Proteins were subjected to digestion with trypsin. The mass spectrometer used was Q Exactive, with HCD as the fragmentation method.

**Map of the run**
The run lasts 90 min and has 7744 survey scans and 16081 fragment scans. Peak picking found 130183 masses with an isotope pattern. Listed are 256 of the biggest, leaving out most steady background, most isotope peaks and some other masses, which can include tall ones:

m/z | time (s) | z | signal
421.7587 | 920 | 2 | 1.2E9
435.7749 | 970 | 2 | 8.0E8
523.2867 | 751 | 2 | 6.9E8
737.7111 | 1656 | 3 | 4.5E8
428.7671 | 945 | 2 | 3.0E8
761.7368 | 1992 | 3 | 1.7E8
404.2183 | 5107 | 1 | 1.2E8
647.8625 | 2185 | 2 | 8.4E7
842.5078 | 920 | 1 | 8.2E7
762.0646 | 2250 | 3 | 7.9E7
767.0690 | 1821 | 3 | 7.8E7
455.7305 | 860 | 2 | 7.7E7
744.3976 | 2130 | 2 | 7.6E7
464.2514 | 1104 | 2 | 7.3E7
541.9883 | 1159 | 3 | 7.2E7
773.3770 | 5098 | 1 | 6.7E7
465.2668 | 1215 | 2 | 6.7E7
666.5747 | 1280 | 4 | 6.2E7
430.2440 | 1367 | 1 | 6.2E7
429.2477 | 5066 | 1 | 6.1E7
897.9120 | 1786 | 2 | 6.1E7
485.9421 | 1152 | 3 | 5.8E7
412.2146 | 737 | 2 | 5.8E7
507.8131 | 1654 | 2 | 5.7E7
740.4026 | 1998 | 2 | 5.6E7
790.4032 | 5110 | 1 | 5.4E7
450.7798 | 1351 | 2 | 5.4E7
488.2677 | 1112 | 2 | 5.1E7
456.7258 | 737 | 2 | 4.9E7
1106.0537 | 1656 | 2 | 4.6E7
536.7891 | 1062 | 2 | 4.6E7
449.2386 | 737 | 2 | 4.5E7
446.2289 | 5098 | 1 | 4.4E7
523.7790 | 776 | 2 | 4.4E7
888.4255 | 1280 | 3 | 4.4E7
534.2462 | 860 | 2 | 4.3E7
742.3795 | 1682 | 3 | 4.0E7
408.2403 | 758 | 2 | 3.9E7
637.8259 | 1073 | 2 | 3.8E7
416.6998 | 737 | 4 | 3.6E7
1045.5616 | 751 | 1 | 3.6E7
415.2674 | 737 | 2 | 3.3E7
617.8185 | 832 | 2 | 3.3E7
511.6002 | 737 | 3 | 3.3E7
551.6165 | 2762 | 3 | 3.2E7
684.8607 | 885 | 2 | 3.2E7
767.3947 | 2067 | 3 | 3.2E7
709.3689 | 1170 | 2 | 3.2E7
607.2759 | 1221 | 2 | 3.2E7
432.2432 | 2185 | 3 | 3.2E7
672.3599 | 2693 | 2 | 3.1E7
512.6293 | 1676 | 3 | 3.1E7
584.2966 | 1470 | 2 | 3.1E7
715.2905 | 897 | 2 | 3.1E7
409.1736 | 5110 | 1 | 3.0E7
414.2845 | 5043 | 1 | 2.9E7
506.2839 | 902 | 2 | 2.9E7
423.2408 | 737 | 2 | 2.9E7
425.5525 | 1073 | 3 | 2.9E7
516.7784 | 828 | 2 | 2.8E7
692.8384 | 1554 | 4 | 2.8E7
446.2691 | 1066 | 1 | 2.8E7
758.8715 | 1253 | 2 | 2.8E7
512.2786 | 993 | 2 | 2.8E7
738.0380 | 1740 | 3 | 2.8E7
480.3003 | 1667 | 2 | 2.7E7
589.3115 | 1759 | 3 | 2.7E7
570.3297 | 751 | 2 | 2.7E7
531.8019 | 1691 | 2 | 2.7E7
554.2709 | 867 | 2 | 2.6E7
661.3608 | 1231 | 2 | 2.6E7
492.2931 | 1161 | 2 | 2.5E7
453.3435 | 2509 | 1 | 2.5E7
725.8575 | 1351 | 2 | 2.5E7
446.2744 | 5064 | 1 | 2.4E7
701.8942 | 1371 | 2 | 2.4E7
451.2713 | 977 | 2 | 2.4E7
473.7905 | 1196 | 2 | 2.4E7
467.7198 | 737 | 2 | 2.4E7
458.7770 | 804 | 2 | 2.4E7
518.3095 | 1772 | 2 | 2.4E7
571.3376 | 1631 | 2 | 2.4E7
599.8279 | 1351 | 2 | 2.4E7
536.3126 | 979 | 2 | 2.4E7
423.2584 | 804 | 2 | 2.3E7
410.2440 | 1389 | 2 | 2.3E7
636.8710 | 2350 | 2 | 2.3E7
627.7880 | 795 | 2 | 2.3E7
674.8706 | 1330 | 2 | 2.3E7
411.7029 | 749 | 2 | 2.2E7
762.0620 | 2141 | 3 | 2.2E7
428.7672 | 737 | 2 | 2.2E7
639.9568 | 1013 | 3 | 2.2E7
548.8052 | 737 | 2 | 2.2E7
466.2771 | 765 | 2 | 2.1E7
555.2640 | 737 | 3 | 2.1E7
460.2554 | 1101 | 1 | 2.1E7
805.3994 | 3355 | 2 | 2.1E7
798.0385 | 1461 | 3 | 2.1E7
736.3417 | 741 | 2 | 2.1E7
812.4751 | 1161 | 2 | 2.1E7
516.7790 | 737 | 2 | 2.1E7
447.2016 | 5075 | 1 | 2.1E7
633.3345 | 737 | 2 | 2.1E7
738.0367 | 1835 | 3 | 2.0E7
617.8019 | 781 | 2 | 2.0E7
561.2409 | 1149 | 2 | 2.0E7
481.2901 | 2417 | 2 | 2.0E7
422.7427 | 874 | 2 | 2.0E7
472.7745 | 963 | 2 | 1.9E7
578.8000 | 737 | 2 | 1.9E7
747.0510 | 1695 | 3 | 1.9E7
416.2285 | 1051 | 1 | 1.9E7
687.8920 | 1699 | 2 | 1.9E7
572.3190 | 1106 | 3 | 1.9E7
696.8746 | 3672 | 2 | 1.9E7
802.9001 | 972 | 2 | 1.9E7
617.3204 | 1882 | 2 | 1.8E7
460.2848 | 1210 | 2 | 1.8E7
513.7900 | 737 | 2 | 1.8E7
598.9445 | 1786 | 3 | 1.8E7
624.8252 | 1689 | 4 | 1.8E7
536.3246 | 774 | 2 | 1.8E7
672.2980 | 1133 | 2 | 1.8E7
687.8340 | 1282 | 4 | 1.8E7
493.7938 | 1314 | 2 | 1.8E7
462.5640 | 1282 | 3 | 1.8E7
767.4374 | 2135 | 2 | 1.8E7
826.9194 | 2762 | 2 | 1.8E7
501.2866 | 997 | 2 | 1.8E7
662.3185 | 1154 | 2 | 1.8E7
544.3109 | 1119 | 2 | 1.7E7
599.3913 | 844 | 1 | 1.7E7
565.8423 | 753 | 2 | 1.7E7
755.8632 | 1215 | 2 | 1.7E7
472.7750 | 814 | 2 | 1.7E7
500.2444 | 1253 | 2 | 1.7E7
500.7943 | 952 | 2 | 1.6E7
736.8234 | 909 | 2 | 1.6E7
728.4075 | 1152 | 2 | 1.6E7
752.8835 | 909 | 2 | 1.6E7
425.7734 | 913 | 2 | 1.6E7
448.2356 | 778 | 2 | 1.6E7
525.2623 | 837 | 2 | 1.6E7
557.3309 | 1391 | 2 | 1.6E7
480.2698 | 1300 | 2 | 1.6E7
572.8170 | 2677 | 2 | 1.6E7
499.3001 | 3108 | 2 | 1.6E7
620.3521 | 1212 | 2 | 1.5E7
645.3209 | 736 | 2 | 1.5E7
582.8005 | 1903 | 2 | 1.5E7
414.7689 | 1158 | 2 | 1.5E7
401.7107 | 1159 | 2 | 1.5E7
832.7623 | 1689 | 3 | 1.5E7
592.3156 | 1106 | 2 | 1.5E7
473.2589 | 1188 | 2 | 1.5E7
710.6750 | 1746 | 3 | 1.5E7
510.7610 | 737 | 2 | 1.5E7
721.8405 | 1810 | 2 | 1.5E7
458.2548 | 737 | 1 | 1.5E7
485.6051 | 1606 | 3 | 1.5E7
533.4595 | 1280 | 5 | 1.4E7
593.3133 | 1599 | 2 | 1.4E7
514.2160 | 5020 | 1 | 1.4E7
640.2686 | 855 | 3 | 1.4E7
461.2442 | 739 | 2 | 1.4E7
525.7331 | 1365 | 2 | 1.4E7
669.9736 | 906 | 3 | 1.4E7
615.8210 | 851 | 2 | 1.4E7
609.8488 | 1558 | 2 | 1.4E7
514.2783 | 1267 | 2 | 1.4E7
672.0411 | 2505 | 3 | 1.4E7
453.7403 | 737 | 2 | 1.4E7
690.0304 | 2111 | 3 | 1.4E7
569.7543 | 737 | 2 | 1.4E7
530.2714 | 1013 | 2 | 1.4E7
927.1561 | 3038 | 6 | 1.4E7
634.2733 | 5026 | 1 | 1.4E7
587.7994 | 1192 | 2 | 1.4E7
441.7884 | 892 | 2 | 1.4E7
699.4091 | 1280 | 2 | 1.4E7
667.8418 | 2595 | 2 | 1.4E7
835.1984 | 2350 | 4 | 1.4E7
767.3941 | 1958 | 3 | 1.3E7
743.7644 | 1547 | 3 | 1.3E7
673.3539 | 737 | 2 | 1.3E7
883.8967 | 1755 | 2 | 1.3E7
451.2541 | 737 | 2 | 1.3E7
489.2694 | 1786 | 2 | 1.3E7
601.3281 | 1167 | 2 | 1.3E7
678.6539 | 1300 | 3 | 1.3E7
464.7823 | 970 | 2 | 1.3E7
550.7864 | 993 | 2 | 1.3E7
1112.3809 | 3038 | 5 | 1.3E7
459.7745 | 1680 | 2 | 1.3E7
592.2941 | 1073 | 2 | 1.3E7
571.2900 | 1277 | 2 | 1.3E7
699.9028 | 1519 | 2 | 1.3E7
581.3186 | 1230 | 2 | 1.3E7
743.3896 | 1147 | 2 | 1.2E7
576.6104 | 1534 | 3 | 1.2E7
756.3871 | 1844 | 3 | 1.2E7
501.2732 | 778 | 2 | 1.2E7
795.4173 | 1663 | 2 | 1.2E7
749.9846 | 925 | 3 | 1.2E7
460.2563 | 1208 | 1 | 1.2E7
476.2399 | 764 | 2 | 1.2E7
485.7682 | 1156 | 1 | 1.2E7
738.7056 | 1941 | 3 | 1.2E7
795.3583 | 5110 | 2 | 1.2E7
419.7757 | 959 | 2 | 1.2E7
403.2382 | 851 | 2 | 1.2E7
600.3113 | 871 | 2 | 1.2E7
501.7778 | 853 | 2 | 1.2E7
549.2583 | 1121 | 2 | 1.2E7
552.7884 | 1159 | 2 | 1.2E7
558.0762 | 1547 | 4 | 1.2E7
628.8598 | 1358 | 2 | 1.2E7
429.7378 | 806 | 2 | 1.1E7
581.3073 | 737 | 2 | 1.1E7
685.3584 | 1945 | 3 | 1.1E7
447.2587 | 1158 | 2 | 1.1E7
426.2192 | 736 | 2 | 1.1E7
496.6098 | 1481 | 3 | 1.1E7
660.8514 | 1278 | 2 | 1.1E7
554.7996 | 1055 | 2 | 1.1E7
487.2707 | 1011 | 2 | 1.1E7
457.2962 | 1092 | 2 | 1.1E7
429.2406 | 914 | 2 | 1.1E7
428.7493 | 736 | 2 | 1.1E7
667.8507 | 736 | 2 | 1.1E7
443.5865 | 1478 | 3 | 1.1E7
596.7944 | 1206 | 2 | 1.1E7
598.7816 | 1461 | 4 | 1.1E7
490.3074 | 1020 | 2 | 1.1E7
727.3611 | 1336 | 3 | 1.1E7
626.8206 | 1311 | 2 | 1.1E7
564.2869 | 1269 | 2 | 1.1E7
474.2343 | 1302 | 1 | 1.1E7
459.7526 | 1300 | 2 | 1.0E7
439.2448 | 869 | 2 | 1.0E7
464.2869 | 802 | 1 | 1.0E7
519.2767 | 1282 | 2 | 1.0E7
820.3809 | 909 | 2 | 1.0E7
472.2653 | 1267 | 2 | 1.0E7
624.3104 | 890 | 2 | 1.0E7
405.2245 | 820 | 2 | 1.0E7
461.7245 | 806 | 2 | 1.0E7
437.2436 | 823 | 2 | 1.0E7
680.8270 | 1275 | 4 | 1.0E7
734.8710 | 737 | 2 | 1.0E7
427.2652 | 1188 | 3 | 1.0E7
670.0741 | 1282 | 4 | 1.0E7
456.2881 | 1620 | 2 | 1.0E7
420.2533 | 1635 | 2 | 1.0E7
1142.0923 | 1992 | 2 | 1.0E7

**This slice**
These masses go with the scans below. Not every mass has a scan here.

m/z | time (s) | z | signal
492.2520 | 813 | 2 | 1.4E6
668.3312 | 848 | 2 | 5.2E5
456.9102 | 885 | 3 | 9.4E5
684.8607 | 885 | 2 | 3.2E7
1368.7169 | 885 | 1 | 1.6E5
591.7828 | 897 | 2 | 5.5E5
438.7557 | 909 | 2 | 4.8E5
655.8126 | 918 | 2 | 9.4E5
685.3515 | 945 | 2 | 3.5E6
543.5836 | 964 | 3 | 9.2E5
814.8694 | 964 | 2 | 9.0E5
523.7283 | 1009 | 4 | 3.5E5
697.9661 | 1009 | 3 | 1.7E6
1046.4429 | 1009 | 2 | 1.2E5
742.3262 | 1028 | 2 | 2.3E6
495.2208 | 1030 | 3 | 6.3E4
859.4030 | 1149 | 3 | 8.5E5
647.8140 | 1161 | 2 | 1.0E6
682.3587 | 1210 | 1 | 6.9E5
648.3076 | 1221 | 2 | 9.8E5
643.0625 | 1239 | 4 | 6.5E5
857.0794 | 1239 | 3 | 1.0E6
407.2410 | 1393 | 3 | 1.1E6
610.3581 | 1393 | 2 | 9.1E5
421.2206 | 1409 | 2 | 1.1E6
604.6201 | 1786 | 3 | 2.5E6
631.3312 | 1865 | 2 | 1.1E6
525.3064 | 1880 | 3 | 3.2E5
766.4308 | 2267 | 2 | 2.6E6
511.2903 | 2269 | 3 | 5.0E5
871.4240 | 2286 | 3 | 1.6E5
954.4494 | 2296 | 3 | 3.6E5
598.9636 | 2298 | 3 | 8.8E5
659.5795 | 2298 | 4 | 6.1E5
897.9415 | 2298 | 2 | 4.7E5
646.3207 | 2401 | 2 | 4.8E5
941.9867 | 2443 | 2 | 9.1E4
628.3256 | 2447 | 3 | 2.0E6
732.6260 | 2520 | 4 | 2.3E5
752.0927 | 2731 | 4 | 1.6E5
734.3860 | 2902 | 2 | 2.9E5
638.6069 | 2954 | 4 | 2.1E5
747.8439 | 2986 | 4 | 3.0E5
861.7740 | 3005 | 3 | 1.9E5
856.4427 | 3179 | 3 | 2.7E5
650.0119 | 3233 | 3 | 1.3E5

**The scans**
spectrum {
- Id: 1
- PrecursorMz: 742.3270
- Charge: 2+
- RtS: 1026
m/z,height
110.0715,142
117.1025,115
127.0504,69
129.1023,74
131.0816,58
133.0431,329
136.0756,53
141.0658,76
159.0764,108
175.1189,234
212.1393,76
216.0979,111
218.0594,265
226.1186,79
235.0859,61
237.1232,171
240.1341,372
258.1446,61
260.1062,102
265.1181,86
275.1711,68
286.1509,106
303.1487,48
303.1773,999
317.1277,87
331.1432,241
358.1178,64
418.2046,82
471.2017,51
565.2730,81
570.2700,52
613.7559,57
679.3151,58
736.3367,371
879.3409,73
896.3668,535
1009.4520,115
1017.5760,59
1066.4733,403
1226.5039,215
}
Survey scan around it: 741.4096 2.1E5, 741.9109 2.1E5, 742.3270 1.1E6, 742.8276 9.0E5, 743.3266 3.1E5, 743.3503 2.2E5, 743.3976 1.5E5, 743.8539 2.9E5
Candidate peptides:
1. GTVC(cam)GLC(cam)GNFDQR (0.99)
Assignments: 131.08: a2, 133.04: C(cam) immonium, 141.07: b2-H2O, 159.08: b2, 175.12: y1, 218.06: int(C(cam)G), 240.13: b3-H2O, 258.14: b3, 260.11: int(VC(cam)), 286.15: y2-NH3, 303.18: y2, 317.13: int(VC(cam)G), 331.14: int(C(cam)GL), 418.20: y3, 565.27: y4, 570.27: b6-H2O, 613.76: y10++, 679.32: y5, 736.34: y6, 879.34: y7-NH3, 896.37: y7, 1009.45: y8, 1066.47: y9, 1226.50: y10

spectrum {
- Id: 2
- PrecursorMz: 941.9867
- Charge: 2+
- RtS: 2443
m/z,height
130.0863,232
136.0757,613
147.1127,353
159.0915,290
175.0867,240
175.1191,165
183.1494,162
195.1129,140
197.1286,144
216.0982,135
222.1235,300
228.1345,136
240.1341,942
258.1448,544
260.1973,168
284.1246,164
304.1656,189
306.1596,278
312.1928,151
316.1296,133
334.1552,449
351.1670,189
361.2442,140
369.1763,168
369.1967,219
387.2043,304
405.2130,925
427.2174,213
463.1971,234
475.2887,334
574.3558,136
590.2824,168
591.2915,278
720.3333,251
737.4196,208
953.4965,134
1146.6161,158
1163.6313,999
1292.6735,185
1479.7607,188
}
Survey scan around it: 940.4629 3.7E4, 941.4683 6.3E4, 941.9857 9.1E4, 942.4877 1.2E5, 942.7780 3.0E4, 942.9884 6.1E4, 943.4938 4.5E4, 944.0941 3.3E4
Candidate peptides:
1. EKFWEPLTDYVNTLK (0.99)
Assignments: 130.09: y1-NH3, 136.08: Y immonium, 147.11: y1, 159.09: W immonium, 216.10: int(NT), 240.13: b2-H2O, 258.14: b2, 260.20: y2, 306.16: int(FW-CO), 312.19: int(PLT), 316.13: int(WE), 334.16: int(FW), 361.24: y3, 387.20: b3-H2O, 405.21: b3, 427.22: int(PLTD), 463.20: int(FWE), 475.29: y4, 574.36: y5, 590.28: int(PLTDY), 591.29: b4, 720.33: b5, 737.42: y6, 953.50: y8, 1163.63: y10, 1292.67: y11

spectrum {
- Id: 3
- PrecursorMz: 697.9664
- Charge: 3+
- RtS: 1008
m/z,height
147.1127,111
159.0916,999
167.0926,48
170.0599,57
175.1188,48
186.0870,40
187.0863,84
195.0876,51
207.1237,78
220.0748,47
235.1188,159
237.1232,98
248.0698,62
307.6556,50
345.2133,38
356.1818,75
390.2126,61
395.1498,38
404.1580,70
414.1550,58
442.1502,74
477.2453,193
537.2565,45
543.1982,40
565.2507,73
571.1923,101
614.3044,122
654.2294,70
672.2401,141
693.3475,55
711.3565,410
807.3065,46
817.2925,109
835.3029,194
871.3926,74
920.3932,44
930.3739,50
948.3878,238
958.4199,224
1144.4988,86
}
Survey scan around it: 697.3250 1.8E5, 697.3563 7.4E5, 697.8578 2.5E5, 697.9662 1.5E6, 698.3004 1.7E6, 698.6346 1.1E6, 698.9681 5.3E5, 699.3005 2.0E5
Candidate peptides:
1. C(cam)SGHETYLWSC(cam)PHSGWK (0.99)
Assignments: 147.11: y1, 159.09: W immonium, 167.09: int(GH-CO), 195.09: int(GH), 207.12: int(PH-CO), 220.07: a2, 235.12: int(PH), 248.07: b2, 307.66: y5++, 356.18: y6++, 390.21: y3, 395.15: int(C(cam)PH), 414.16: a4, 442.15: b4, 477.25: y4, 543.20: a5, 565.25: int(PHSGW), 571.19: b5, 614.30: y5, 654.23: b6-H2O, 672.24: b6, 693.35: y6-H2O, 711.36: y6, 807.31: a7, 817.29: b7-H2O, 835.30: b7, 871.39: y7, 920.39: a8, 930.37: b8-H2O, 948.39: b8, 958.42: y8, 1144.50: y9

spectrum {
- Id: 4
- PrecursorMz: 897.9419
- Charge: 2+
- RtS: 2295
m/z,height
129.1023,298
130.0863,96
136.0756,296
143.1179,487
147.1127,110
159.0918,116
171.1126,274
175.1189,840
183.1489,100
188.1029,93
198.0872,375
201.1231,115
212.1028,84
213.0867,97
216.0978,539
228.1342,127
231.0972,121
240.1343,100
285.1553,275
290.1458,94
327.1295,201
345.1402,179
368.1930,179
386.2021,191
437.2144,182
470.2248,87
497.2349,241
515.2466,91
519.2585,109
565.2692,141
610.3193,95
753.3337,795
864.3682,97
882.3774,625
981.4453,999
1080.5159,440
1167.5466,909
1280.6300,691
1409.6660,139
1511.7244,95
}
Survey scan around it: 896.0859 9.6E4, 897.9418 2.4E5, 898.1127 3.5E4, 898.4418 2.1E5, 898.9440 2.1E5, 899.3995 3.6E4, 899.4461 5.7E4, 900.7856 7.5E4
Candidate peptides:
1. GINTELSVVEGMQFDR (0.99)
Assignments: 143.12: a2, 171.11: b2, 175.12: y1, 188.10: int(NT-CO), 198.09: int(NT-H2O), 201.12: int(LS), 213.09: int(TE-H2O), 216.10: int(NT), 228.13: int(IN), 231.10: int(TE), 285.16: b3, 290.15: y2, 327.13: int(NTE-H2O), 345.14: int(NTE), 368.19: b4-H2O, 386.20: b4, 437.21: y3, 497.23: b5-H2O, 515.25: b5, 565.27: y4, 610.32: b6-H2O, 753.33: y6, 864.37: y7-H2O, 882.38: y7, 981.45: y8, 1080.52: y9, 1167.55: y10, 1280.63: y11, 1409.67: y12

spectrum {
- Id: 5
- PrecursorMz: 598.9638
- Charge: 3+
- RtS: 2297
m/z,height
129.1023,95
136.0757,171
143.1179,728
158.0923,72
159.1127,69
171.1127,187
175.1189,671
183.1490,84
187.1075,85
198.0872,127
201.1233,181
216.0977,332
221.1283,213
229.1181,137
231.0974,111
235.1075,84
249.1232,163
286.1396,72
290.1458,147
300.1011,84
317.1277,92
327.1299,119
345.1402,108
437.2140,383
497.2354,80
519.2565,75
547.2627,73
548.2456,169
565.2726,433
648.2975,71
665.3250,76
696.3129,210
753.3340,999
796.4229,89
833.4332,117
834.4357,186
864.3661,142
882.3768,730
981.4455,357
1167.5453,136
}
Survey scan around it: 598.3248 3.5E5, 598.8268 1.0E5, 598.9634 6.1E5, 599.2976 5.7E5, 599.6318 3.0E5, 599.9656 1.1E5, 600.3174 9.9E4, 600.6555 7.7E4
Same neutral mass as scan 4, in a different charge state and at about the same time. The peaks in common include scan 4's y1, y2, y3, y4, y6, y7, y8 and y10.
Candidate peptides:
1. GINTELSVVEGMQFDR (0.99)
Assignments: 143.12: a2, 158.09: y1-NH3, 159.11: int(SV-CO), 171.11: b2, 175.12: y1, 187.11: int(SV), 198.09: int(NT-H2O), 201.12: int(LS), 216.10: int(NT), 229.12: int(VE), 231.10: int(TE), 286.14: int(VEG), 290.15: y2, 317.13: int(GMQ), 327.13: int(NTE-H2O), 345.14: int(NTE), 437.21: y3, 497.24: b5-H2O, 547.26: y4-H2O, 548.25: y4-NH3, 565.27: y4, 696.31: y5, 753.33: y6, 796.42: b8-H2O, 864.37: y7-H2O, 882.38: y7, 981.45: y8, 1167.55: y10

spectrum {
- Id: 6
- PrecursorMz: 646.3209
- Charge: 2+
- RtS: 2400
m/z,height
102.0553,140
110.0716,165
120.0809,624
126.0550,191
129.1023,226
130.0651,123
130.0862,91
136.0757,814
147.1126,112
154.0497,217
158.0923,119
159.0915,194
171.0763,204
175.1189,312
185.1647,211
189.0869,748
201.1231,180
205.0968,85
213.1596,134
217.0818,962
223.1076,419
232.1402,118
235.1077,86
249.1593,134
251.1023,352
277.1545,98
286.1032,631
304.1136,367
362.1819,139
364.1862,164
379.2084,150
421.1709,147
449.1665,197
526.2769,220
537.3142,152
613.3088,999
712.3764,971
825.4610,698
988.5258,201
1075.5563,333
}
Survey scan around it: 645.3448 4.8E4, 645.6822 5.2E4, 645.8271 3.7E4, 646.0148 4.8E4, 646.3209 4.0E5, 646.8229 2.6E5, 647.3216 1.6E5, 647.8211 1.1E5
Candidate peptides:
1. SESYLVSFFGR (0.99)
Assignments: 102.06: E immonium, 120.08: F immonium, 136.08: Y immonium, 158.09: y1-NH3, 175.12: y1, 185.16: int(LV-CO), 189.09: a2, 205.10: int(FG), 213.16: int(LV), 217.08: b2, 223.11: int(SY-CO), 232.14: y2, 235.11: int(SF), 249.16: int(YL-CO), 251.10: int(SY), 277.15: int(YL), 286.10: b3-H2O, 304.11: b3, 362.18: y3-NH3, 364.19: int(SYL), 379.21: y3, 449.17: b4-H2O, 526.28: y4, 613.31: y5, 712.38: y6, 825.46: y7, 988.53: y8, 1075.56: y9

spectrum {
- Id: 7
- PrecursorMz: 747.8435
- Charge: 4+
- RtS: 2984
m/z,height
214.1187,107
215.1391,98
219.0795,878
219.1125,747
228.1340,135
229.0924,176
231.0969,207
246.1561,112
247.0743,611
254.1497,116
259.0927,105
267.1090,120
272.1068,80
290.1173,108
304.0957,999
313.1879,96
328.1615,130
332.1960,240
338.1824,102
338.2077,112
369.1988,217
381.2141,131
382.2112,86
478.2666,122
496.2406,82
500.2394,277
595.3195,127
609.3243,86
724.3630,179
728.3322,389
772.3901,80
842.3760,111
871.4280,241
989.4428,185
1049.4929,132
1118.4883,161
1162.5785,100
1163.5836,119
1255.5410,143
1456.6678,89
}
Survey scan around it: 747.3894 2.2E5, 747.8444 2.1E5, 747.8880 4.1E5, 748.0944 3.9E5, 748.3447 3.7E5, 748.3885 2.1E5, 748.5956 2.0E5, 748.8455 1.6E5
Candidate peptides:
1. DMGMTTEELNNVVVSLHEFNPMMGHR (0.90)
Assignments: 214.12: int(NV), 219.08: a2, 228.13: int(LN), 229.09: int(NN), 231.10: int(TE), 247.07: b2, 259.09: int(EE), 267.11: int(HE), 272.11: int(GMT-H2O), 290.12: int(GMT), 304.10: b3, 313.19: int(NVV), 328.16: int(NNV), 338.18: int(SLH), 369.20: y3, 500.24: y4, 728.33: y6, 842.38: y7, 989.44: y8, 1118.49: y9, 1255.54: y10

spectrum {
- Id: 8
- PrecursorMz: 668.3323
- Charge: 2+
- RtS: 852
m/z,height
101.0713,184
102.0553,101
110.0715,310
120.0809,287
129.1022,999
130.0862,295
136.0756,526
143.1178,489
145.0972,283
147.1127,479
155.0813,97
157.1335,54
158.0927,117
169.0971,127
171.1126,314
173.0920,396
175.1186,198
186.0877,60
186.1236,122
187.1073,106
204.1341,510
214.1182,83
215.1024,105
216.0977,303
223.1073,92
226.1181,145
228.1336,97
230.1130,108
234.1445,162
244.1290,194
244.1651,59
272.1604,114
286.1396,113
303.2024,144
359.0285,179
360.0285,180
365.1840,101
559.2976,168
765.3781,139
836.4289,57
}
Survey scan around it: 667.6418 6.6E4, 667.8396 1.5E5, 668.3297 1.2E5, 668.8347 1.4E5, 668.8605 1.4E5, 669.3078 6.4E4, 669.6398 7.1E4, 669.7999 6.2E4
Candidate peptides:
1. GITNNASDM(ox)LVGK (0.99)
Assignments: 129.10: y1-H2O, 130.09: y1-NH3, 143.12: a2, 147.11: y1, 171.11: b2, 186.12: y2-H2O, 187.11: y2-NH3, 204.13: y2, 244.17: a3, 272.16: b3, 303.20: y3, 765.38: y7

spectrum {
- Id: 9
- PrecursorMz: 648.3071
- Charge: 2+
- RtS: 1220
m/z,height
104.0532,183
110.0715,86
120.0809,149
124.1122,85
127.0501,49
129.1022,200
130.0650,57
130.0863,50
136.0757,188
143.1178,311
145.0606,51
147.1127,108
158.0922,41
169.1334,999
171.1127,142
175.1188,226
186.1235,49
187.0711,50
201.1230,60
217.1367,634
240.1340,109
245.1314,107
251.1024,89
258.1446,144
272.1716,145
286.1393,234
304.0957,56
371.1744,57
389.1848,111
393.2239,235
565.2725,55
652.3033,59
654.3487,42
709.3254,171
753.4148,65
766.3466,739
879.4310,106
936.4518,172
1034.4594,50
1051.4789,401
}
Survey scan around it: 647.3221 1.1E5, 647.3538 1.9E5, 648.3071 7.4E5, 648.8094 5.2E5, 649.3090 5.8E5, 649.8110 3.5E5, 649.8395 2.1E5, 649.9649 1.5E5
Candidate peptides:
1. LMN(deam)GIGGSGDFAR (0.99)
Assignments: 104.05: M immonium, 120.08: F immonium, 127.05: int(GS-H2O), 143.12: int(GI-CO), 145.06: int(GS), 158.09: y1-NH3, 171.11: int(GI), 175.12: y1, 217.14: a2, 245.13: b2, 286.14: int(N(deam)GI), 304.10: int(MN(deam)G), 393.22: y3, 565.27: y5, 652.30: y6, 709.33: y7, 766.35: y8, 879.43: y9, 936.45: y10, 1034.46: y11-NH3, 1051.48: y11

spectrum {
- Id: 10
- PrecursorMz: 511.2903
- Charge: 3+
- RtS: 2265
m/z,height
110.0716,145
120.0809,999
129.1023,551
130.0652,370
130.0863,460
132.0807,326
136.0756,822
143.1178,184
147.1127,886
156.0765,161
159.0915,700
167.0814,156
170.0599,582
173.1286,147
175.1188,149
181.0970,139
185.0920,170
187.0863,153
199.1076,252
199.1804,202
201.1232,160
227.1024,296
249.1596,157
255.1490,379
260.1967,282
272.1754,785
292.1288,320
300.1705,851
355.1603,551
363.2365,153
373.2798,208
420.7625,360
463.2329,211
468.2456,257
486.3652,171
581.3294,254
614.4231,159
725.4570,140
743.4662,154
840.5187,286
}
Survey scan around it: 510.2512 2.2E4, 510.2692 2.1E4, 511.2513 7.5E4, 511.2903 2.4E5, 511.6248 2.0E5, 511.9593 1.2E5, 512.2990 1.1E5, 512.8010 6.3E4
Candidate peptides:
1. WLYQTPEQILIK (0.99)
Assignments: 129.10: y1-H2O, 130.09: y1-NH3, 136.08: Y immonium, 147.11: y1, 159.09: W immonium, 181.10: int(TP-H2O), 199.11: int(TP), 227.10: int(PE), 260.20: y2, 272.18: a2, 292.13: int(YQ), 300.17: b2, 355.16: int(PEQ), 373.28: y3, 420.76: y7++, 463.23: b3, 468.25: int(PEQI), 486.37: y4, 581.33: int(PEQIL), 614.42: y5, 725.46: y6-H2O, 743.47: y6, 840.52: y7

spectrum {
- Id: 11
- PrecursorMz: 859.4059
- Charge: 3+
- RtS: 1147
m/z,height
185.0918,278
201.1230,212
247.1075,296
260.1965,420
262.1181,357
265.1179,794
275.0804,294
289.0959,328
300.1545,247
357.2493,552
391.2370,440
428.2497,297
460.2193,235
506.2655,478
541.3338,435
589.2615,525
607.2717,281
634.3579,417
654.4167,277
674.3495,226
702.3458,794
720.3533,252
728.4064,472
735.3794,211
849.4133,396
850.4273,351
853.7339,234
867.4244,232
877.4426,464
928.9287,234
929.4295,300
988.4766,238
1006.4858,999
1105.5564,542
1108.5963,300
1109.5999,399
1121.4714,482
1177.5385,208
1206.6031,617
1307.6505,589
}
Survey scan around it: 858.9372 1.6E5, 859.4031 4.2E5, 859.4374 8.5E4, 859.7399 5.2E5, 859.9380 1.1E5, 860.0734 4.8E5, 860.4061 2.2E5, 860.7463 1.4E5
Candidate peptides:
1. EYKGEIFNC(cam)QTTVENEKDMLK (0.99)
Assignments: 201.12: int(TV), 260.20: y2, 262.12: int(FN), 265.12: a2, 275.08: int(NC(cam)), 289.10: int(C(cam)Q), 300.15: int(GEI), 391.24: y3, 428.25: int(KGEI), 460.22: b4-H2O, 506.27: y4, 589.26: b5-H2O, 607.27: b5, 634.36: y5, 702.35: b6-H2O, 720.35: b6, 849.41: b7-H2O, 853.73: prec-NH3+++, 867.42: b7, 877.44: y7, 928.93: y15++, 929.43: y15++ isotope, 988.48: y8-H2O, 1006.49: y8, 1105.56: y9, 1206.60: y10, 1307.65: y11
Likely co-fragmented peptide: FTC(cam)TVTHTDLPSPLK, charge 2, m/z 858.94; its peaks: 357.25: y3, 541.33: y5, 654.42: y6, 1108.60: y10

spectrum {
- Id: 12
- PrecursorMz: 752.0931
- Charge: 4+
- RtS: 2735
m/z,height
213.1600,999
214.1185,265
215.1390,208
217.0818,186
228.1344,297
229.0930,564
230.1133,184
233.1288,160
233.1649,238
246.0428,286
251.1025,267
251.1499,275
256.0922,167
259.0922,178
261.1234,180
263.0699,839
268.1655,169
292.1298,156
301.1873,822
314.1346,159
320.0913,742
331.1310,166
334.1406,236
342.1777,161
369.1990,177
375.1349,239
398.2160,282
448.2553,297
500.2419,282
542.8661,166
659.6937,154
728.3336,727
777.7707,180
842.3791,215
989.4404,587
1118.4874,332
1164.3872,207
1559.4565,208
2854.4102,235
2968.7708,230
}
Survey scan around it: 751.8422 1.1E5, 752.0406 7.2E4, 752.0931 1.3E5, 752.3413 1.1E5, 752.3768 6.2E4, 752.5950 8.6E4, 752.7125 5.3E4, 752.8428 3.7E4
Candidate peptides:
1. DM(ox)GMTTEELNNVVVSLHEFNPMMGHR with an M+1 precursor (0.85)
Assignments: 256.09: b3-CH4SO, 263.07: b2, 320.09: b3, 334.14: int(MTT), 342.18: int(LNN), 369.20: y3, 500.24: y4, 728.33: y6, 842.38: y7, 989.44: y8, 1118.49: y9

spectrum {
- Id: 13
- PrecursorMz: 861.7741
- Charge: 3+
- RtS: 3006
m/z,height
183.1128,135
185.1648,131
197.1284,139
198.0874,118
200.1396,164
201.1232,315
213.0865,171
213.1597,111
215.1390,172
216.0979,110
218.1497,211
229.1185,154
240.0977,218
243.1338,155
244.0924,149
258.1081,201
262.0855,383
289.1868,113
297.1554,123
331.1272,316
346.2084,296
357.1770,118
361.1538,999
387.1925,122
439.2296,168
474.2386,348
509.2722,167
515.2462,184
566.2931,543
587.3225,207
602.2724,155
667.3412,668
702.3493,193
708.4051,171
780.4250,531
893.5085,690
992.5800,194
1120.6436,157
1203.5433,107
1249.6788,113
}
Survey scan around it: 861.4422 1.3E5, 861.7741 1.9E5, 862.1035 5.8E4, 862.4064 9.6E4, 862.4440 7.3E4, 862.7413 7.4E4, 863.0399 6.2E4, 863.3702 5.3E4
Candidate peptides:
1. M(ox)NILLDSDSQSLEQVIITGYGAAK with an M+1 precursor (0.98)
Assignments: 185.16: int(VI-CO), 197.13: int(IT-H2O), 198.09: b2-CH4SO, 200.14: y2-H2O, 201.12: y2-NH3, 213.16: int(VI), 215.14: int(IT), 216.10: int(SQ), 218.15: y2, 229.12: int(LD), 240.10: int(EQ-H2O), 243.13: int(LE), 258.11: int(EQ), 262.09: b2, 289.19: y3, 331.13: int(DSQ), 346.21: y4, 357.18: int(EQV), 509.27: y5, 566.29: y6, 667.34: y7, 780.43: y8, 893.51: y9, 992.58: y10, 1120.64: y11, 1249.68: y12

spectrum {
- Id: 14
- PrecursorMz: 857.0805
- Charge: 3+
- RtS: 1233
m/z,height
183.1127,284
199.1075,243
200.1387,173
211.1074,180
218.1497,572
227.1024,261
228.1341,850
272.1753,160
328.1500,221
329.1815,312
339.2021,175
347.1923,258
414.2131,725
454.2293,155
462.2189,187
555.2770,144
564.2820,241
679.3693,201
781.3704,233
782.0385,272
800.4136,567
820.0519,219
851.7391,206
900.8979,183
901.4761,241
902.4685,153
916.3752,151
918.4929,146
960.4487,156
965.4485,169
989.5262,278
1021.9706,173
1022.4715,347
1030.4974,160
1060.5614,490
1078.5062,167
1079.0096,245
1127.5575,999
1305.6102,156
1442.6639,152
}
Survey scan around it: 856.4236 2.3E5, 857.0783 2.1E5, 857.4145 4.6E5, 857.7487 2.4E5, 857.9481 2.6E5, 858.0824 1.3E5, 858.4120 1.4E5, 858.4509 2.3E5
Candidate peptides:
1. LNWLNKYDEEHPETPIQDEAK (0.99)
Assignments: 199.11: int(TP), 200.14: a2, 211.11: b2-NH3, 218.15: y2, 227.10: int(PE), 228.13: b2, 328.15: int(PET), 329.18: y3-H2O, 339.20: int(PIQ), 347.19: y3, 414.21: b3, 454.23: int(PIQD), 462.22: y4, 555.28: y10-H2O++, 564.28: y10++, 781.37: y19+++, 800.41: y7, 900.90: y15++, 1021.97: y17++, 1022.47: y17++ isotope, 1030.50: y9, 1078.51: y18++, 1079.01: y18++ isotope, 1127.56: y10, 1305.61: b10, 1442.66: b11

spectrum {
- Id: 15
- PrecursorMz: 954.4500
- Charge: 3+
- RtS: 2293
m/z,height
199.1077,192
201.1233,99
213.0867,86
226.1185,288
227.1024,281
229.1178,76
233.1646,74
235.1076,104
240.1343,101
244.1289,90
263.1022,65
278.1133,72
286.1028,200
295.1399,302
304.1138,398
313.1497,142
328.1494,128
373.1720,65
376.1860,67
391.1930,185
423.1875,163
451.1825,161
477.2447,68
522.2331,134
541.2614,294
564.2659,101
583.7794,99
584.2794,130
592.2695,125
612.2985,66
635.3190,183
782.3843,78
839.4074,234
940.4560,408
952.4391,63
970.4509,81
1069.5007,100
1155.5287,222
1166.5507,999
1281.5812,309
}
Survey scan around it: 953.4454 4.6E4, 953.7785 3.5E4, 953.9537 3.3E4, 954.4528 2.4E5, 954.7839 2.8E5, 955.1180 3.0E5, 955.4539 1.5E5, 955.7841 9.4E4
Candidate peptides:
1. STDFIDKYNAPAGSIDPETGFLMSER (0.99)
Assignments: 199.11: int(PE-CO), 201.12: int(SI), 213.09: int(DP), 226.12: int(PAG), 227.10: int(PE), 229.12: int(ID), 235.11: int(DF-CO), 240.13: int(APA), 244.13: int(DK), 263.10: int(DF), 278.11: int(YN), 286.10: b3-H2O, 304.11: b3, 313.15: int(PAGS), 328.15: int(PET), 373.17: int(GSID), 376.19: int(DFI), 391.19: y3, 423.19: a4, 451.18: b4, 477.24: int(KYNA), 522.23: y4, 541.26: int(PAGSID), 564.27: b5, 583.78: y10++, 584.28: y10++ isotope, 635.32: y5, 782.38: y6, 839.41: y7, 940.46: y8, 952.44: b8-H2O, 970.45: b8, 1069.50: y9, 1155.53: b10, 1166.55: y10, 1281.58: y11

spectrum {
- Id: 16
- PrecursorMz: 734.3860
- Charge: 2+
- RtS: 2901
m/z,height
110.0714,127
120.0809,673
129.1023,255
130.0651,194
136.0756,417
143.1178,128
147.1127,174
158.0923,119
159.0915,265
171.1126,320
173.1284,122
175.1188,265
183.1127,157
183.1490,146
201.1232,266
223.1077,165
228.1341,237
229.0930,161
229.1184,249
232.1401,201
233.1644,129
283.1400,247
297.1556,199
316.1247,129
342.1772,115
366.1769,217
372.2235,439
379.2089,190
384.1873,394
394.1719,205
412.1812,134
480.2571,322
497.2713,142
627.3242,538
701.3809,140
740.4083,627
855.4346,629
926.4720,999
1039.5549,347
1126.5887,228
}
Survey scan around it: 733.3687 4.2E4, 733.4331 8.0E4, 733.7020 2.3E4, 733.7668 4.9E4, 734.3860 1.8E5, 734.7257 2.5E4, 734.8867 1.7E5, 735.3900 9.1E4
Candidate peptides:
1. LGGNSLADIFTFGR (0.99)
Assignments: 120.08: F immonium, 143.12: a2, 158.09: y1-NH3, 171.11: b2, 173.13: int(SL-CO), 175.12: y1, 183.11: int(SL-H2O), 201.12: int(SL), 228.13: b3, 229.09: int(GGN), 229.12: int(DI), 232.14: y2, 316.12: int(GGNS), 342.18: b4, 379.21: y3, 412.18: b5-NH3, 480.26: y4, 627.32: y5, 740.41: y6, 855.43: y7, 926.47: y8, 1039.55: y9, 1126.59: y10

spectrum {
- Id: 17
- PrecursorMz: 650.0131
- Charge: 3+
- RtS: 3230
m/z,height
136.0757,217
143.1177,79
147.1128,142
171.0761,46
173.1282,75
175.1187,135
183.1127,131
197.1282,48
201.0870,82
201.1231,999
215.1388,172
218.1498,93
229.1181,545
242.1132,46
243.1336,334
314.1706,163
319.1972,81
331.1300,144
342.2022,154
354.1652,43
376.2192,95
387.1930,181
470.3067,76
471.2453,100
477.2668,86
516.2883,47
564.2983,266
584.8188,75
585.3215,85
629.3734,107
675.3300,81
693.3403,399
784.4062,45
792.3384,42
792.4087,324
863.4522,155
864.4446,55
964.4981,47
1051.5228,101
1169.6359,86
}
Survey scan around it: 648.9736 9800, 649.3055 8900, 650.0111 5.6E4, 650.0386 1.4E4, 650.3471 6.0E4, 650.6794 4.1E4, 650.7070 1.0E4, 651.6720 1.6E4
Candidate peptides:
1. DLLELEALSTAVESTGTAK (0.99)
Assignments: 147.11: y1, 201.09: int(EA), 201.12: a2, 215.14: int(LE-CO), 218.15: y2, 229.12: b2, 243.13: int(LE), 314.17: int(LEA), 319.20: y3, 342.20: b3, 376.22: y4, 471.25: b4, 477.27: y5, 564.30: y6, 675.33: y7-H2O, 693.34: y7, 784.41: b7, 792.41: y8, 863.45: y9, 964.50: y10, 1051.52: y11

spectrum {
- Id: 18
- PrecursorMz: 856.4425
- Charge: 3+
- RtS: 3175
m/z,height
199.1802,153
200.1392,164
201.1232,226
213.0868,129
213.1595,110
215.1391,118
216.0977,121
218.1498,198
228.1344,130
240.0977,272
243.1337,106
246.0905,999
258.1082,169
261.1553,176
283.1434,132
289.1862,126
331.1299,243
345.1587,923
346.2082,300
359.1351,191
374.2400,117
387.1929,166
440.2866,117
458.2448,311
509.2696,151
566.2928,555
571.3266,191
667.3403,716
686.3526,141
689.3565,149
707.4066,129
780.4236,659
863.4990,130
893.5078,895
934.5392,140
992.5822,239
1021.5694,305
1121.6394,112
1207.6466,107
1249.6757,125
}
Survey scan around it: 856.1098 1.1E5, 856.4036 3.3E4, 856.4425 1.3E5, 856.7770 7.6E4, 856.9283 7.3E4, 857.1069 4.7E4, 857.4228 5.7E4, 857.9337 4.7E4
Candidate peptides:
1. MNILLDSDSQSLEQVIITGYGAAK with an M+1 precursor (0.90)
Assignments: 200.14: y2-H2O, 201.12: y2-NH3, 213.16: int(VI), 215.14: int(IT), 216.10: int(SQ), 218.15: y2, 228.13: int(NI), 240.10: int(EQ-H2O), 243.13: int(LE), 246.09: b2, 258.11: int(EQ), 289.19: y3, 346.21: y4, 509.27: y5, 566.29: y6, 667.34: y7, 780.42: y8, 893.51: y9, 992.58: y10, 1249.68: y12

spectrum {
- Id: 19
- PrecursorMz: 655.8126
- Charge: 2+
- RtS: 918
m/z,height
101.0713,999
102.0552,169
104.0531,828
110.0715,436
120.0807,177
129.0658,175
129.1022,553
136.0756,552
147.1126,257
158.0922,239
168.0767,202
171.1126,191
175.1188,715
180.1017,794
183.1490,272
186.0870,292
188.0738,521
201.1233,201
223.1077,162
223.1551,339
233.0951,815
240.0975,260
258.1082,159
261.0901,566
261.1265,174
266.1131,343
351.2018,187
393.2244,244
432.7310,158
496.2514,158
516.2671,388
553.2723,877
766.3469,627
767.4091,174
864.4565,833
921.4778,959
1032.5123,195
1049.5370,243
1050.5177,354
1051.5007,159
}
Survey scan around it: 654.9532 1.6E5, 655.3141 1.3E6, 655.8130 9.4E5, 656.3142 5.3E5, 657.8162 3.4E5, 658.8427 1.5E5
Compared with scan 9, the neutral mass is about 15.01 Da heavier. Shared peaks include scan 9's y1, y3 and y8.
Candidate peptides:
1. LM(ox)NGIGGSGDFAR (0.90)
Assignments: 104.05: M immonium, 120.08: F immonium, 158.09: y1-NH3, 175.12: y1, 261.13: b2, 393.22: y3, 766.35: y8

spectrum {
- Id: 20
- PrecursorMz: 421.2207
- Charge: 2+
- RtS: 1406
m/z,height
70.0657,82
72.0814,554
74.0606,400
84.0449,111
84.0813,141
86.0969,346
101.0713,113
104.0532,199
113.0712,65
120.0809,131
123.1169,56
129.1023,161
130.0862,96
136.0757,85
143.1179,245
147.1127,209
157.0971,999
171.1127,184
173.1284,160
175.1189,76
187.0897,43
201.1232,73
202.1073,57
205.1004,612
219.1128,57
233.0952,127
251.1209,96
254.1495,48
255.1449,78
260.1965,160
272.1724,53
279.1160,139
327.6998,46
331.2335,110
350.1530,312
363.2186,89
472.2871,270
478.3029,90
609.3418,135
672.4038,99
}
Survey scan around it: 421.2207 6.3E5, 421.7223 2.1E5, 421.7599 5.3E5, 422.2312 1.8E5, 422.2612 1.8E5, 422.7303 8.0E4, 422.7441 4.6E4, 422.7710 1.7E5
Candidate peptides:
1. TMMFALK (0.99)
Assignments: 74.06: a1, 84.08: K-NH3 immonium, 86.10: L/I immonium, 104.05: M immonium, 120.08: F immonium, 129.10: y1-H2O, 130.09: y1-NH3, 147.11: y1, 205.10: a2, 233.10: b2, 260.20: y2, 331.23: y3, 350.15: int(MFA), 478.30: y4, 609.34: y5

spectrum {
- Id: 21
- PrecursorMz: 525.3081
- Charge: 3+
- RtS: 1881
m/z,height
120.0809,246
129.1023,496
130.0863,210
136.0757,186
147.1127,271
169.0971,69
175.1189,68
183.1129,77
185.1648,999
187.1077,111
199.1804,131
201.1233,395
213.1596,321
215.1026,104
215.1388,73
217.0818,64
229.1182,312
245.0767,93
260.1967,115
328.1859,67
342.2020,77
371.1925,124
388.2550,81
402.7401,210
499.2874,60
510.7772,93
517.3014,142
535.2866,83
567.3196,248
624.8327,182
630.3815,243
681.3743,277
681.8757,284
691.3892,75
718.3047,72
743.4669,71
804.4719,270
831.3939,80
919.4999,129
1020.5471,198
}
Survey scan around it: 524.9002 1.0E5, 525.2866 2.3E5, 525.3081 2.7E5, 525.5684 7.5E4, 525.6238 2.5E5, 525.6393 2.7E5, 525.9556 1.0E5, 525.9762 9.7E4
Candidate peptides: none found

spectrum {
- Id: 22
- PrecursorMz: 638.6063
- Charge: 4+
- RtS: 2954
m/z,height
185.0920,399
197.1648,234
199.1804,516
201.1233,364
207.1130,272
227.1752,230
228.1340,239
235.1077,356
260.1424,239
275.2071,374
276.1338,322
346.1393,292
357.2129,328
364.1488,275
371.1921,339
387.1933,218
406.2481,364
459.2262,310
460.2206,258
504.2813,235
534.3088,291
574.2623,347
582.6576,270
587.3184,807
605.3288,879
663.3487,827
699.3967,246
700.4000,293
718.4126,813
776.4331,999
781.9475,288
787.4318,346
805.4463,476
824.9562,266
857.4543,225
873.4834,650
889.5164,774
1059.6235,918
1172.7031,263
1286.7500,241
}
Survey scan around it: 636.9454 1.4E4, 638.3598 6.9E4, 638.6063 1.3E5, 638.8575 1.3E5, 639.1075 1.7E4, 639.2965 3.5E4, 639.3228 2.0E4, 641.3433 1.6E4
Candidate peptides:
1. KLDFTLSPSFQNLGLLIEQMKK with an M+1 precursor (0.99)
Assignments: 185.09: int(SP), 199.18: int(LL-CO), 201.12: int(LS), 207.11: int(SF-CO), 227.18: int(LL), 228.13: int(NL), 235.11: int(SF), 260.14: int(MK), 275.21: y2, 276.13: int(FQ), 346.14: int(DFT-H2O), 357.21: b3, 364.15: int(DFT), 371.19: int(IEQ), 406.25: y3, 460.22: int(PSFQ), 504.28: b4, 534.31: y4, 574.26: int(PSFQN), 582.66: y15+++, 587.32: b5-H2O, 605.33: b5, 663.35: y5, 699.40: y12-NH3++, 700.40: b6-H2O, 718.41: b6, 776.43: y6, 787.43: b7-H2O, 805.45: b7, 824.96: y14++, 873.48: y15++, 889.52: y7, 1059.62: y9, 1172.70: y10, 1286.75: y11

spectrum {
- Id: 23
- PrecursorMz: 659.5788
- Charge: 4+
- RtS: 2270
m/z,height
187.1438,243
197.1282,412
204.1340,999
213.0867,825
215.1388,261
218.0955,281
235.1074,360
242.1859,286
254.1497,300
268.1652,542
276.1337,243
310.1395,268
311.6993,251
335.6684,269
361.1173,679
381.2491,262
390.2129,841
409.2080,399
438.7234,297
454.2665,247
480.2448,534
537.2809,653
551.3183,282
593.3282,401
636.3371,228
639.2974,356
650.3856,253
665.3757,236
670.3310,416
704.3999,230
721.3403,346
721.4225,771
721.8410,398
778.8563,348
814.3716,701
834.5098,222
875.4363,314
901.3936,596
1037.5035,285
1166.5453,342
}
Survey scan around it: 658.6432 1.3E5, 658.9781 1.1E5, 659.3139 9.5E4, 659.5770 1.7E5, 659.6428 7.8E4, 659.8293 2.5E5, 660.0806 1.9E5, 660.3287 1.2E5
Candidate peptides: unassigned

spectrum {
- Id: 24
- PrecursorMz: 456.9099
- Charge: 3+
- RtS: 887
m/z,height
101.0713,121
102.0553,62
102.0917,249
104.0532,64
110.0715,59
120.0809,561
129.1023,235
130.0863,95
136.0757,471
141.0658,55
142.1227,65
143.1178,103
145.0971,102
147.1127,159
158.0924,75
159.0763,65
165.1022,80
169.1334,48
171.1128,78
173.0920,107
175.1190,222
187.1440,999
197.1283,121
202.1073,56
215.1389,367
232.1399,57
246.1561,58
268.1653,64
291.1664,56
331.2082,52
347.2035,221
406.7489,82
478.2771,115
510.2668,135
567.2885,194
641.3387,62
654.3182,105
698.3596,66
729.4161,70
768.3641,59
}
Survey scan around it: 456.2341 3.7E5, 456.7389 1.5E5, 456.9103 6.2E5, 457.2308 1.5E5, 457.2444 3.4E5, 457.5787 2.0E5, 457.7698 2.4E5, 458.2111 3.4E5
Candidate peptides:
1. TIITATNSGYTAR (0.99)
Assignments: 136.08: Y immonium, 145.10: int(TA-CO), 158.09: y1-NH3, 165.10: y3-H2O++, 173.09: int(TA), 175.12: y1, 187.14: a2, 197.13: b2-H2O, 215.14: b2, 246.16: y2, 347.20: y3, 510.27: y4, 567.29: y5, 654.32: y6, 768.36: y7

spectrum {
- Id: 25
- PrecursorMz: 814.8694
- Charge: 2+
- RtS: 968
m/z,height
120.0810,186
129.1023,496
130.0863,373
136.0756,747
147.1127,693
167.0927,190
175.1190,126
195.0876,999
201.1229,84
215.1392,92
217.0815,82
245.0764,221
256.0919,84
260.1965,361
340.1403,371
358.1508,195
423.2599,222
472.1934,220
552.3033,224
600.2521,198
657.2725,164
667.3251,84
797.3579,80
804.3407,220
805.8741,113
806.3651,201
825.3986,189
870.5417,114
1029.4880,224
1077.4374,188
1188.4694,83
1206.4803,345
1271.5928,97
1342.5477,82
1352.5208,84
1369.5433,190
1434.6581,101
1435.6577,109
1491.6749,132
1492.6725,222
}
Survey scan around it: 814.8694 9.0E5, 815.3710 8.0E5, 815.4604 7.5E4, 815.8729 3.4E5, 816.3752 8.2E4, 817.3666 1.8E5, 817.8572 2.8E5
Candidate peptides:
1. HGYNQGFGTDEYLK (0.99)
Assignments: 120.08: F immonium, 129.10: y1-H2O, 130.09: y1-NH3, 136.08: Y immonium, 147.11: y1, 167.09: a2, 195.09: b2, 217.08: int(TD), 245.08: int(DE), 260.20: y2, 340.14: b3-H2O, 358.15: b3, 423.26: y3, 472.19: b4, 552.30: y4, 600.25: b5, 657.27: b6, 667.33: y5, 804.34: b7, 825.40: y7, 1029.49: y9, 1077.44: b10, 1188.47: b11-H2O, 1206.48: b11, 1271.59: y11, 1352.52: b12-NH3, 1369.54: b12, 1434.66: y12, 1435.66: y12 isotope, 1491.67: y13, 1492.67: y13 isotope

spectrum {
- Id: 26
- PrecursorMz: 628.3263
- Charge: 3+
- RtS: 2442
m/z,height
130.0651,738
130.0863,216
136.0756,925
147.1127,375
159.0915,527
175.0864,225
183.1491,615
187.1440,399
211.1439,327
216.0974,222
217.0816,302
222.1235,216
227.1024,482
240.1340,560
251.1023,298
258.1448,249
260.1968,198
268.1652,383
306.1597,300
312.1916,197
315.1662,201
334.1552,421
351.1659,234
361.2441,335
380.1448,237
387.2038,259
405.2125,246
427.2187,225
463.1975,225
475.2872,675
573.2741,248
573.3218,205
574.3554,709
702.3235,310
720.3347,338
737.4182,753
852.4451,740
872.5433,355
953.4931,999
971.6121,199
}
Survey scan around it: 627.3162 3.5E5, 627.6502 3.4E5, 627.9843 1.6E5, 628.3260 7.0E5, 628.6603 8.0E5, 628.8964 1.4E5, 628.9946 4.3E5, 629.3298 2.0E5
The same neutral mass as scan 2, at another charge and at about the same time. Recurring here: scan 2's b5, y1, y2, y3, y4, y5, y6 and y8.
Candidate peptides:
1. EKFWEPLTDYVNTLK (0.99)
Assignments: 130.09: y1-NH3, 136.08: Y immonium, 147.11: y1, 159.09: W immonium, 183.15: int(PL-CO), 211.14: int(PL), 216.10: int(NT), 217.08: int(TD), 227.10: int(EP), 240.13: b2-H2O, 258.14: b2, 260.20: y2, 306.16: int(FW-CO), 312.19: int(PLT), 315.17: int(VNT), 334.16: int(FW), 361.24: y3, 380.14: int(TDY), 387.20: b3-H2O, 405.21: b3, 427.22: int(PLTD), 463.20: int(FWE), 475.29: y4, 574.36: y5, 702.32: b5-H2O, 720.33: b5, 737.42: y6, 852.45: y7, 953.49: y8

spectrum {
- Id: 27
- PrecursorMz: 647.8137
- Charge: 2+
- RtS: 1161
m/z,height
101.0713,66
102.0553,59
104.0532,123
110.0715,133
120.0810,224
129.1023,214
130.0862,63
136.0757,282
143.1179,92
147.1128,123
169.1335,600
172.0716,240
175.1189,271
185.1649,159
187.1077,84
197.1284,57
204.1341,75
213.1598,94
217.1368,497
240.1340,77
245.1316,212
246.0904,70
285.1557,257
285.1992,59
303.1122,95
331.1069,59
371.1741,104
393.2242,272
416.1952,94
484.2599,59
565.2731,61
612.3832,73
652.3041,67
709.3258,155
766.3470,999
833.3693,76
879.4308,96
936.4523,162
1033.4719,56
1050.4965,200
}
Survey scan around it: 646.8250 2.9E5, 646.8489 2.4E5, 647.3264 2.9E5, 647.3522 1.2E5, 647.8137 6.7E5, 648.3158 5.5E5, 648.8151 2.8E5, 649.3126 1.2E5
Relative to scan 9, the neutral mass is about 0.99 Da lighter. Recurring here: scan 9's y1, y3, y5, y6, y7, y8, y9 and y10. Moved by the same mass: that scan's y11 to 1050.50.
Candidate peptides:
1. LMNGIGGSGDFAR (0.99)
Assignments: 104.05: M immonium, 120.08: F immonium, 172.07: int(NG), 175.12: y1, 217.14: a2, 245.13: b2, 246.09: int(MN), 285.16: int(NGI), 303.11: int(MNG), 393.22: y3, 416.20: b4, 565.27: y5, 652.30: y6, 709.33: y7, 766.35: y8, 879.43: y9, 936.45: y10, 1033.47: y11-NH3, 1050.50: y11

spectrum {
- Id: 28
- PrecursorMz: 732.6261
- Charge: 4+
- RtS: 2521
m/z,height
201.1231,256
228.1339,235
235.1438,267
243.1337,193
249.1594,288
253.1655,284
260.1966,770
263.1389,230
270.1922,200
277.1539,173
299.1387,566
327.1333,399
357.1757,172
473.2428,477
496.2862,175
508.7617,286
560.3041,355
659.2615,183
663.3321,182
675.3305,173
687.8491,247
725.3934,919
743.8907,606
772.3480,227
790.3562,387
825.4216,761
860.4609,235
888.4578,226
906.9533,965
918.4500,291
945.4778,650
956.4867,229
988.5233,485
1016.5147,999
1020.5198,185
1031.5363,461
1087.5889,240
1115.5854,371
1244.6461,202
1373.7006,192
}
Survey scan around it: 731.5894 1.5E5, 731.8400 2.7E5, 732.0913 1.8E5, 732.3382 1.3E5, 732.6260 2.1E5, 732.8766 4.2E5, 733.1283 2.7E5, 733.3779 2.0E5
Candidate peptides:
1. DIASQGIYPAVDPLDSTSRILSPEVVGQ (0.40)
Assignments: 201.12: a2, 945.48: b9, 988.52: a10, 1016.51: b10, 1087.59: a11, 1115.59: b11

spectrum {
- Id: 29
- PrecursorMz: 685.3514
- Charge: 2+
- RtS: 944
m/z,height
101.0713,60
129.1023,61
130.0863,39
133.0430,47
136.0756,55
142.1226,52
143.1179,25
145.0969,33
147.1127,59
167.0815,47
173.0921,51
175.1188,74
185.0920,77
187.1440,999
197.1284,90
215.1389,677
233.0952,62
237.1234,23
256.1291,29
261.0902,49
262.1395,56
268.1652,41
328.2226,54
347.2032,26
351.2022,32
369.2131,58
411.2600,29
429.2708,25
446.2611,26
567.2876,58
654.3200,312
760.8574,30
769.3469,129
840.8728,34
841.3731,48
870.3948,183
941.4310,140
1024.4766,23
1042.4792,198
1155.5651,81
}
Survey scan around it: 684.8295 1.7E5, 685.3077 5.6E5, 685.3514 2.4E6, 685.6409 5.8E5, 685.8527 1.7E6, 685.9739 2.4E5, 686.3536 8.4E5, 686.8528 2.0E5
Compared with scan 24, the neutral mass is about 0.98 Da heavier. Shared peaks include that scan's b2, y1, y3, y5 and y6. Shifted by that mass: scan 24's y7 to 769.35.
Candidate peptides:
1. TIITATN(deam)SGYTAR (0.99)
Assignments: 136.08: Y immonium, 145.10: int(TA-CO), 173.09: int(TA), 175.12: y1, 187.14: a2, 197.13: b2-H2O, 215.14: b2, 328.22: b3, 347.20: y3, 411.26: b4-H2O, 429.27: b4, 567.29: y5, 654.32: y6, 769.35: y7, 870.39: y8, 941.43: y9, 1024.48: y10-H2O, 1042.48: y10, 1155.57: y11

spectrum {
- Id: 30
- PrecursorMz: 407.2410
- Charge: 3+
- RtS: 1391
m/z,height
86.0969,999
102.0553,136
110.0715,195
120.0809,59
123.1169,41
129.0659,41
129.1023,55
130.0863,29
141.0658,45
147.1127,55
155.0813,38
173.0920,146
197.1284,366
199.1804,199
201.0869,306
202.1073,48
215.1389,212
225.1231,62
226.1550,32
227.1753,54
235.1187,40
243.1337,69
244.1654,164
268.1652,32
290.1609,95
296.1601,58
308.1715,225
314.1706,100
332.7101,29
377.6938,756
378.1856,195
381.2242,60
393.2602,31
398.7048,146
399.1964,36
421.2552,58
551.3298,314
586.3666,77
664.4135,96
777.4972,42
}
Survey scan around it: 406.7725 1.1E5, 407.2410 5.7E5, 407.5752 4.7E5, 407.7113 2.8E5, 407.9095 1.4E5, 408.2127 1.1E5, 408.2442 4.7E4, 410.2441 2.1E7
Candidate peptides:
1. ELAELIGLHPK (0.99)
Assignments: 86.10: L/I immonium, 102.06: a1, 110.07: H immonium, 129.10: y1-H2O, 130.09: y1-NH3, 147.11: y1, 173.09: int(AE-CO), 199.18: int(LI-CO), 201.09: int(AE), 215.14: a2, 225.12: b2-H2O, 226.16: y2-H2O, 227.18: int(LI), 235.12: int(HP), 243.13: b2, 244.17: y2, 296.16: b3-H2O, 308.17: int(GLH), 314.17: b3, 332.71: y6++, 381.22: y3, 421.26: int(IGLH), 551.33: y5, 664.41: y6, 777.50: y7

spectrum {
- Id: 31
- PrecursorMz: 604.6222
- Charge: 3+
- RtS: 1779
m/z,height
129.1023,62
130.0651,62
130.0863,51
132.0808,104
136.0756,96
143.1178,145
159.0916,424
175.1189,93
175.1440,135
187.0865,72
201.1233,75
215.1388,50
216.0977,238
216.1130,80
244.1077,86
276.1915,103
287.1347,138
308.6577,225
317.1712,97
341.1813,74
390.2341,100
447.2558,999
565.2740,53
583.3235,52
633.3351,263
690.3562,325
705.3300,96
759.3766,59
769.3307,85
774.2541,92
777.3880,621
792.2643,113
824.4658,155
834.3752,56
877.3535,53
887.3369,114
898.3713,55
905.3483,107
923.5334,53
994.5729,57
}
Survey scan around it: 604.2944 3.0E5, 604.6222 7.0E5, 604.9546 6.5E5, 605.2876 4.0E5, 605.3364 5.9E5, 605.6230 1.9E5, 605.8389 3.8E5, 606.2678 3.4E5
Candidate peptides:
1. GIN(deam)TELSVVEGM(ox)QFDR (0.55)
Assignments: 143.12: a2, 175.12: y1, 565.27: y4, 705.33: y6-CH4SO, 769.33: y6, 834.38: y7-CH4SO, 898.37: y7

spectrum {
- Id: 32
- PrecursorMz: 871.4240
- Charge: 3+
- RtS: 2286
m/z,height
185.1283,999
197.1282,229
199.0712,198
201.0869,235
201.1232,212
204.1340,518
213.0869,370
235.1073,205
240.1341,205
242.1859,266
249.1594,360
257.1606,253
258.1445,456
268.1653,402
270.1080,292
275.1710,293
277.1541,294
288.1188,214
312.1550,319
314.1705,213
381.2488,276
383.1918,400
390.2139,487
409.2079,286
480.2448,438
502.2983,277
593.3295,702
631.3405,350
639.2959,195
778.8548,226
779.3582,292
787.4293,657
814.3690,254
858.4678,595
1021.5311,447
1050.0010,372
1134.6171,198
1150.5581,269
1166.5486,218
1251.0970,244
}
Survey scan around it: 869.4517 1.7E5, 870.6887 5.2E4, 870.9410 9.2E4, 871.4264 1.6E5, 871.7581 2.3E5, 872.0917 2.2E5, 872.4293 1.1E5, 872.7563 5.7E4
Candidate peptides:
1. LKPDPVALC(triox)ADFQEDEQKFWGK (0.35)
Assignments: 204.13: y2, 242.19: b2, 390.21: y3, 639.30: y10-NH3++, 778.85: y12++, 779.36: y12++ isotope, 814.37: y13++, 1166.55: y9

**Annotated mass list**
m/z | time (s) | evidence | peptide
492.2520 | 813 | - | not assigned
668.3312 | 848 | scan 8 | GITNNASDM(ox)LVGK
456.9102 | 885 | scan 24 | TIITATNSGYTAR
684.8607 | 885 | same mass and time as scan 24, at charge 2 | TIITATNSGYTAR
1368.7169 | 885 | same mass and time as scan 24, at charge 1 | TIITATNSGYTAR
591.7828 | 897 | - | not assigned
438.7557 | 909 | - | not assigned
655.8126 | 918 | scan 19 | LM(ox)NGIGGSGDFAR
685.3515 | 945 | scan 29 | TIITATN(deam)SGYTAR
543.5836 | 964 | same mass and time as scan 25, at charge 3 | HGYNQGFGTDEYLK
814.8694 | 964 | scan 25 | HGYNQGFGTDEYLK
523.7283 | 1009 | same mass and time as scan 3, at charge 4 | C(cam)SGHETYLWSC(cam)PHSGWK
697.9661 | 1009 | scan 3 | C(cam)SGHETYLWSC(cam)PHSGWK
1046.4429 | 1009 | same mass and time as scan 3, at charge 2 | C(cam)SGHETYLWSC(cam)PHSGWK
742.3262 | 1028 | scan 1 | GTVC(cam)GLC(cam)GNFDQR
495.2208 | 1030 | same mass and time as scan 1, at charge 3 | GTVC(cam)GLC(cam)GNFDQR
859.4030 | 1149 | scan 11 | EYKGEIFNC(cam)QTTVENEKDMLK
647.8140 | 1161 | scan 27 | LMNGIGGSGDFAR
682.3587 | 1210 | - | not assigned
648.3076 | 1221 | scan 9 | LMN(deam)GIGGSGDFAR
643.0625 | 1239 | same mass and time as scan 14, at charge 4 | LNWLNKYDEEHPETPIQDEAK
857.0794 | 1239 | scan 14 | LNWLNKYDEEHPETPIQDEAK
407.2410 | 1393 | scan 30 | ELAELIGLHPK
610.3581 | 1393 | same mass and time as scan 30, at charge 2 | ELAELIGLHPK
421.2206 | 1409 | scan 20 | TMMFALK
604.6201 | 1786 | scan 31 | GIN(deam)TELSVVEGM(ox)QFDR (uncertain)
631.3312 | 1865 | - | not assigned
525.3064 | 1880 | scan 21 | not assigned
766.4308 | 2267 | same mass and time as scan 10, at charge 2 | WLYQTPEQILIK
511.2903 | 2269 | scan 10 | WLYQTPEQILIK
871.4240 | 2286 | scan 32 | LKPDPVALC(triox)ADFQEDEQKFWGK (only a guess)
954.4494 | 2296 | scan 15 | STDFIDKYNAPAGSIDPETGFLMSER
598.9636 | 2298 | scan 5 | GINTELSVVEGMQFDR
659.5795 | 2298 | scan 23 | not assigned
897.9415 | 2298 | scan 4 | GINTELSVVEGMQFDR
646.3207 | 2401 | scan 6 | SESYLVSFFGR
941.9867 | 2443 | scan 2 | EKFWEPLTDYVNTLK
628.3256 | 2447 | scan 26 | EKFWEPLTDYVNTLK
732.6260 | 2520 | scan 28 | DIASQGIYPAVDPLDSTSRILSPEVVGQ (only a guess)
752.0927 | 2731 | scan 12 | DM(ox)GMTTEELNNVVVSLHEFNPMMGHR with an M+1 precursor
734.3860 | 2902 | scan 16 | LGGNSLADIFTFGR
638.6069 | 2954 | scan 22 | KLDFTLSPSFQNLGLLIEQMKK with an M+1 precursor
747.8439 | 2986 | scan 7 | DMGMTTEELNNVVVSLHEFNPMMGHR
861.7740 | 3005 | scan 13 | M(ox)NILLDSDSQSLEQVIITGYGAAK with an M+1 precursor
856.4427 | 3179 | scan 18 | MNILLDSDSQSLEQVIITGYGAAK with an M+1 precursor
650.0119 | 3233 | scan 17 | DLLELEALSTAVESTGTAK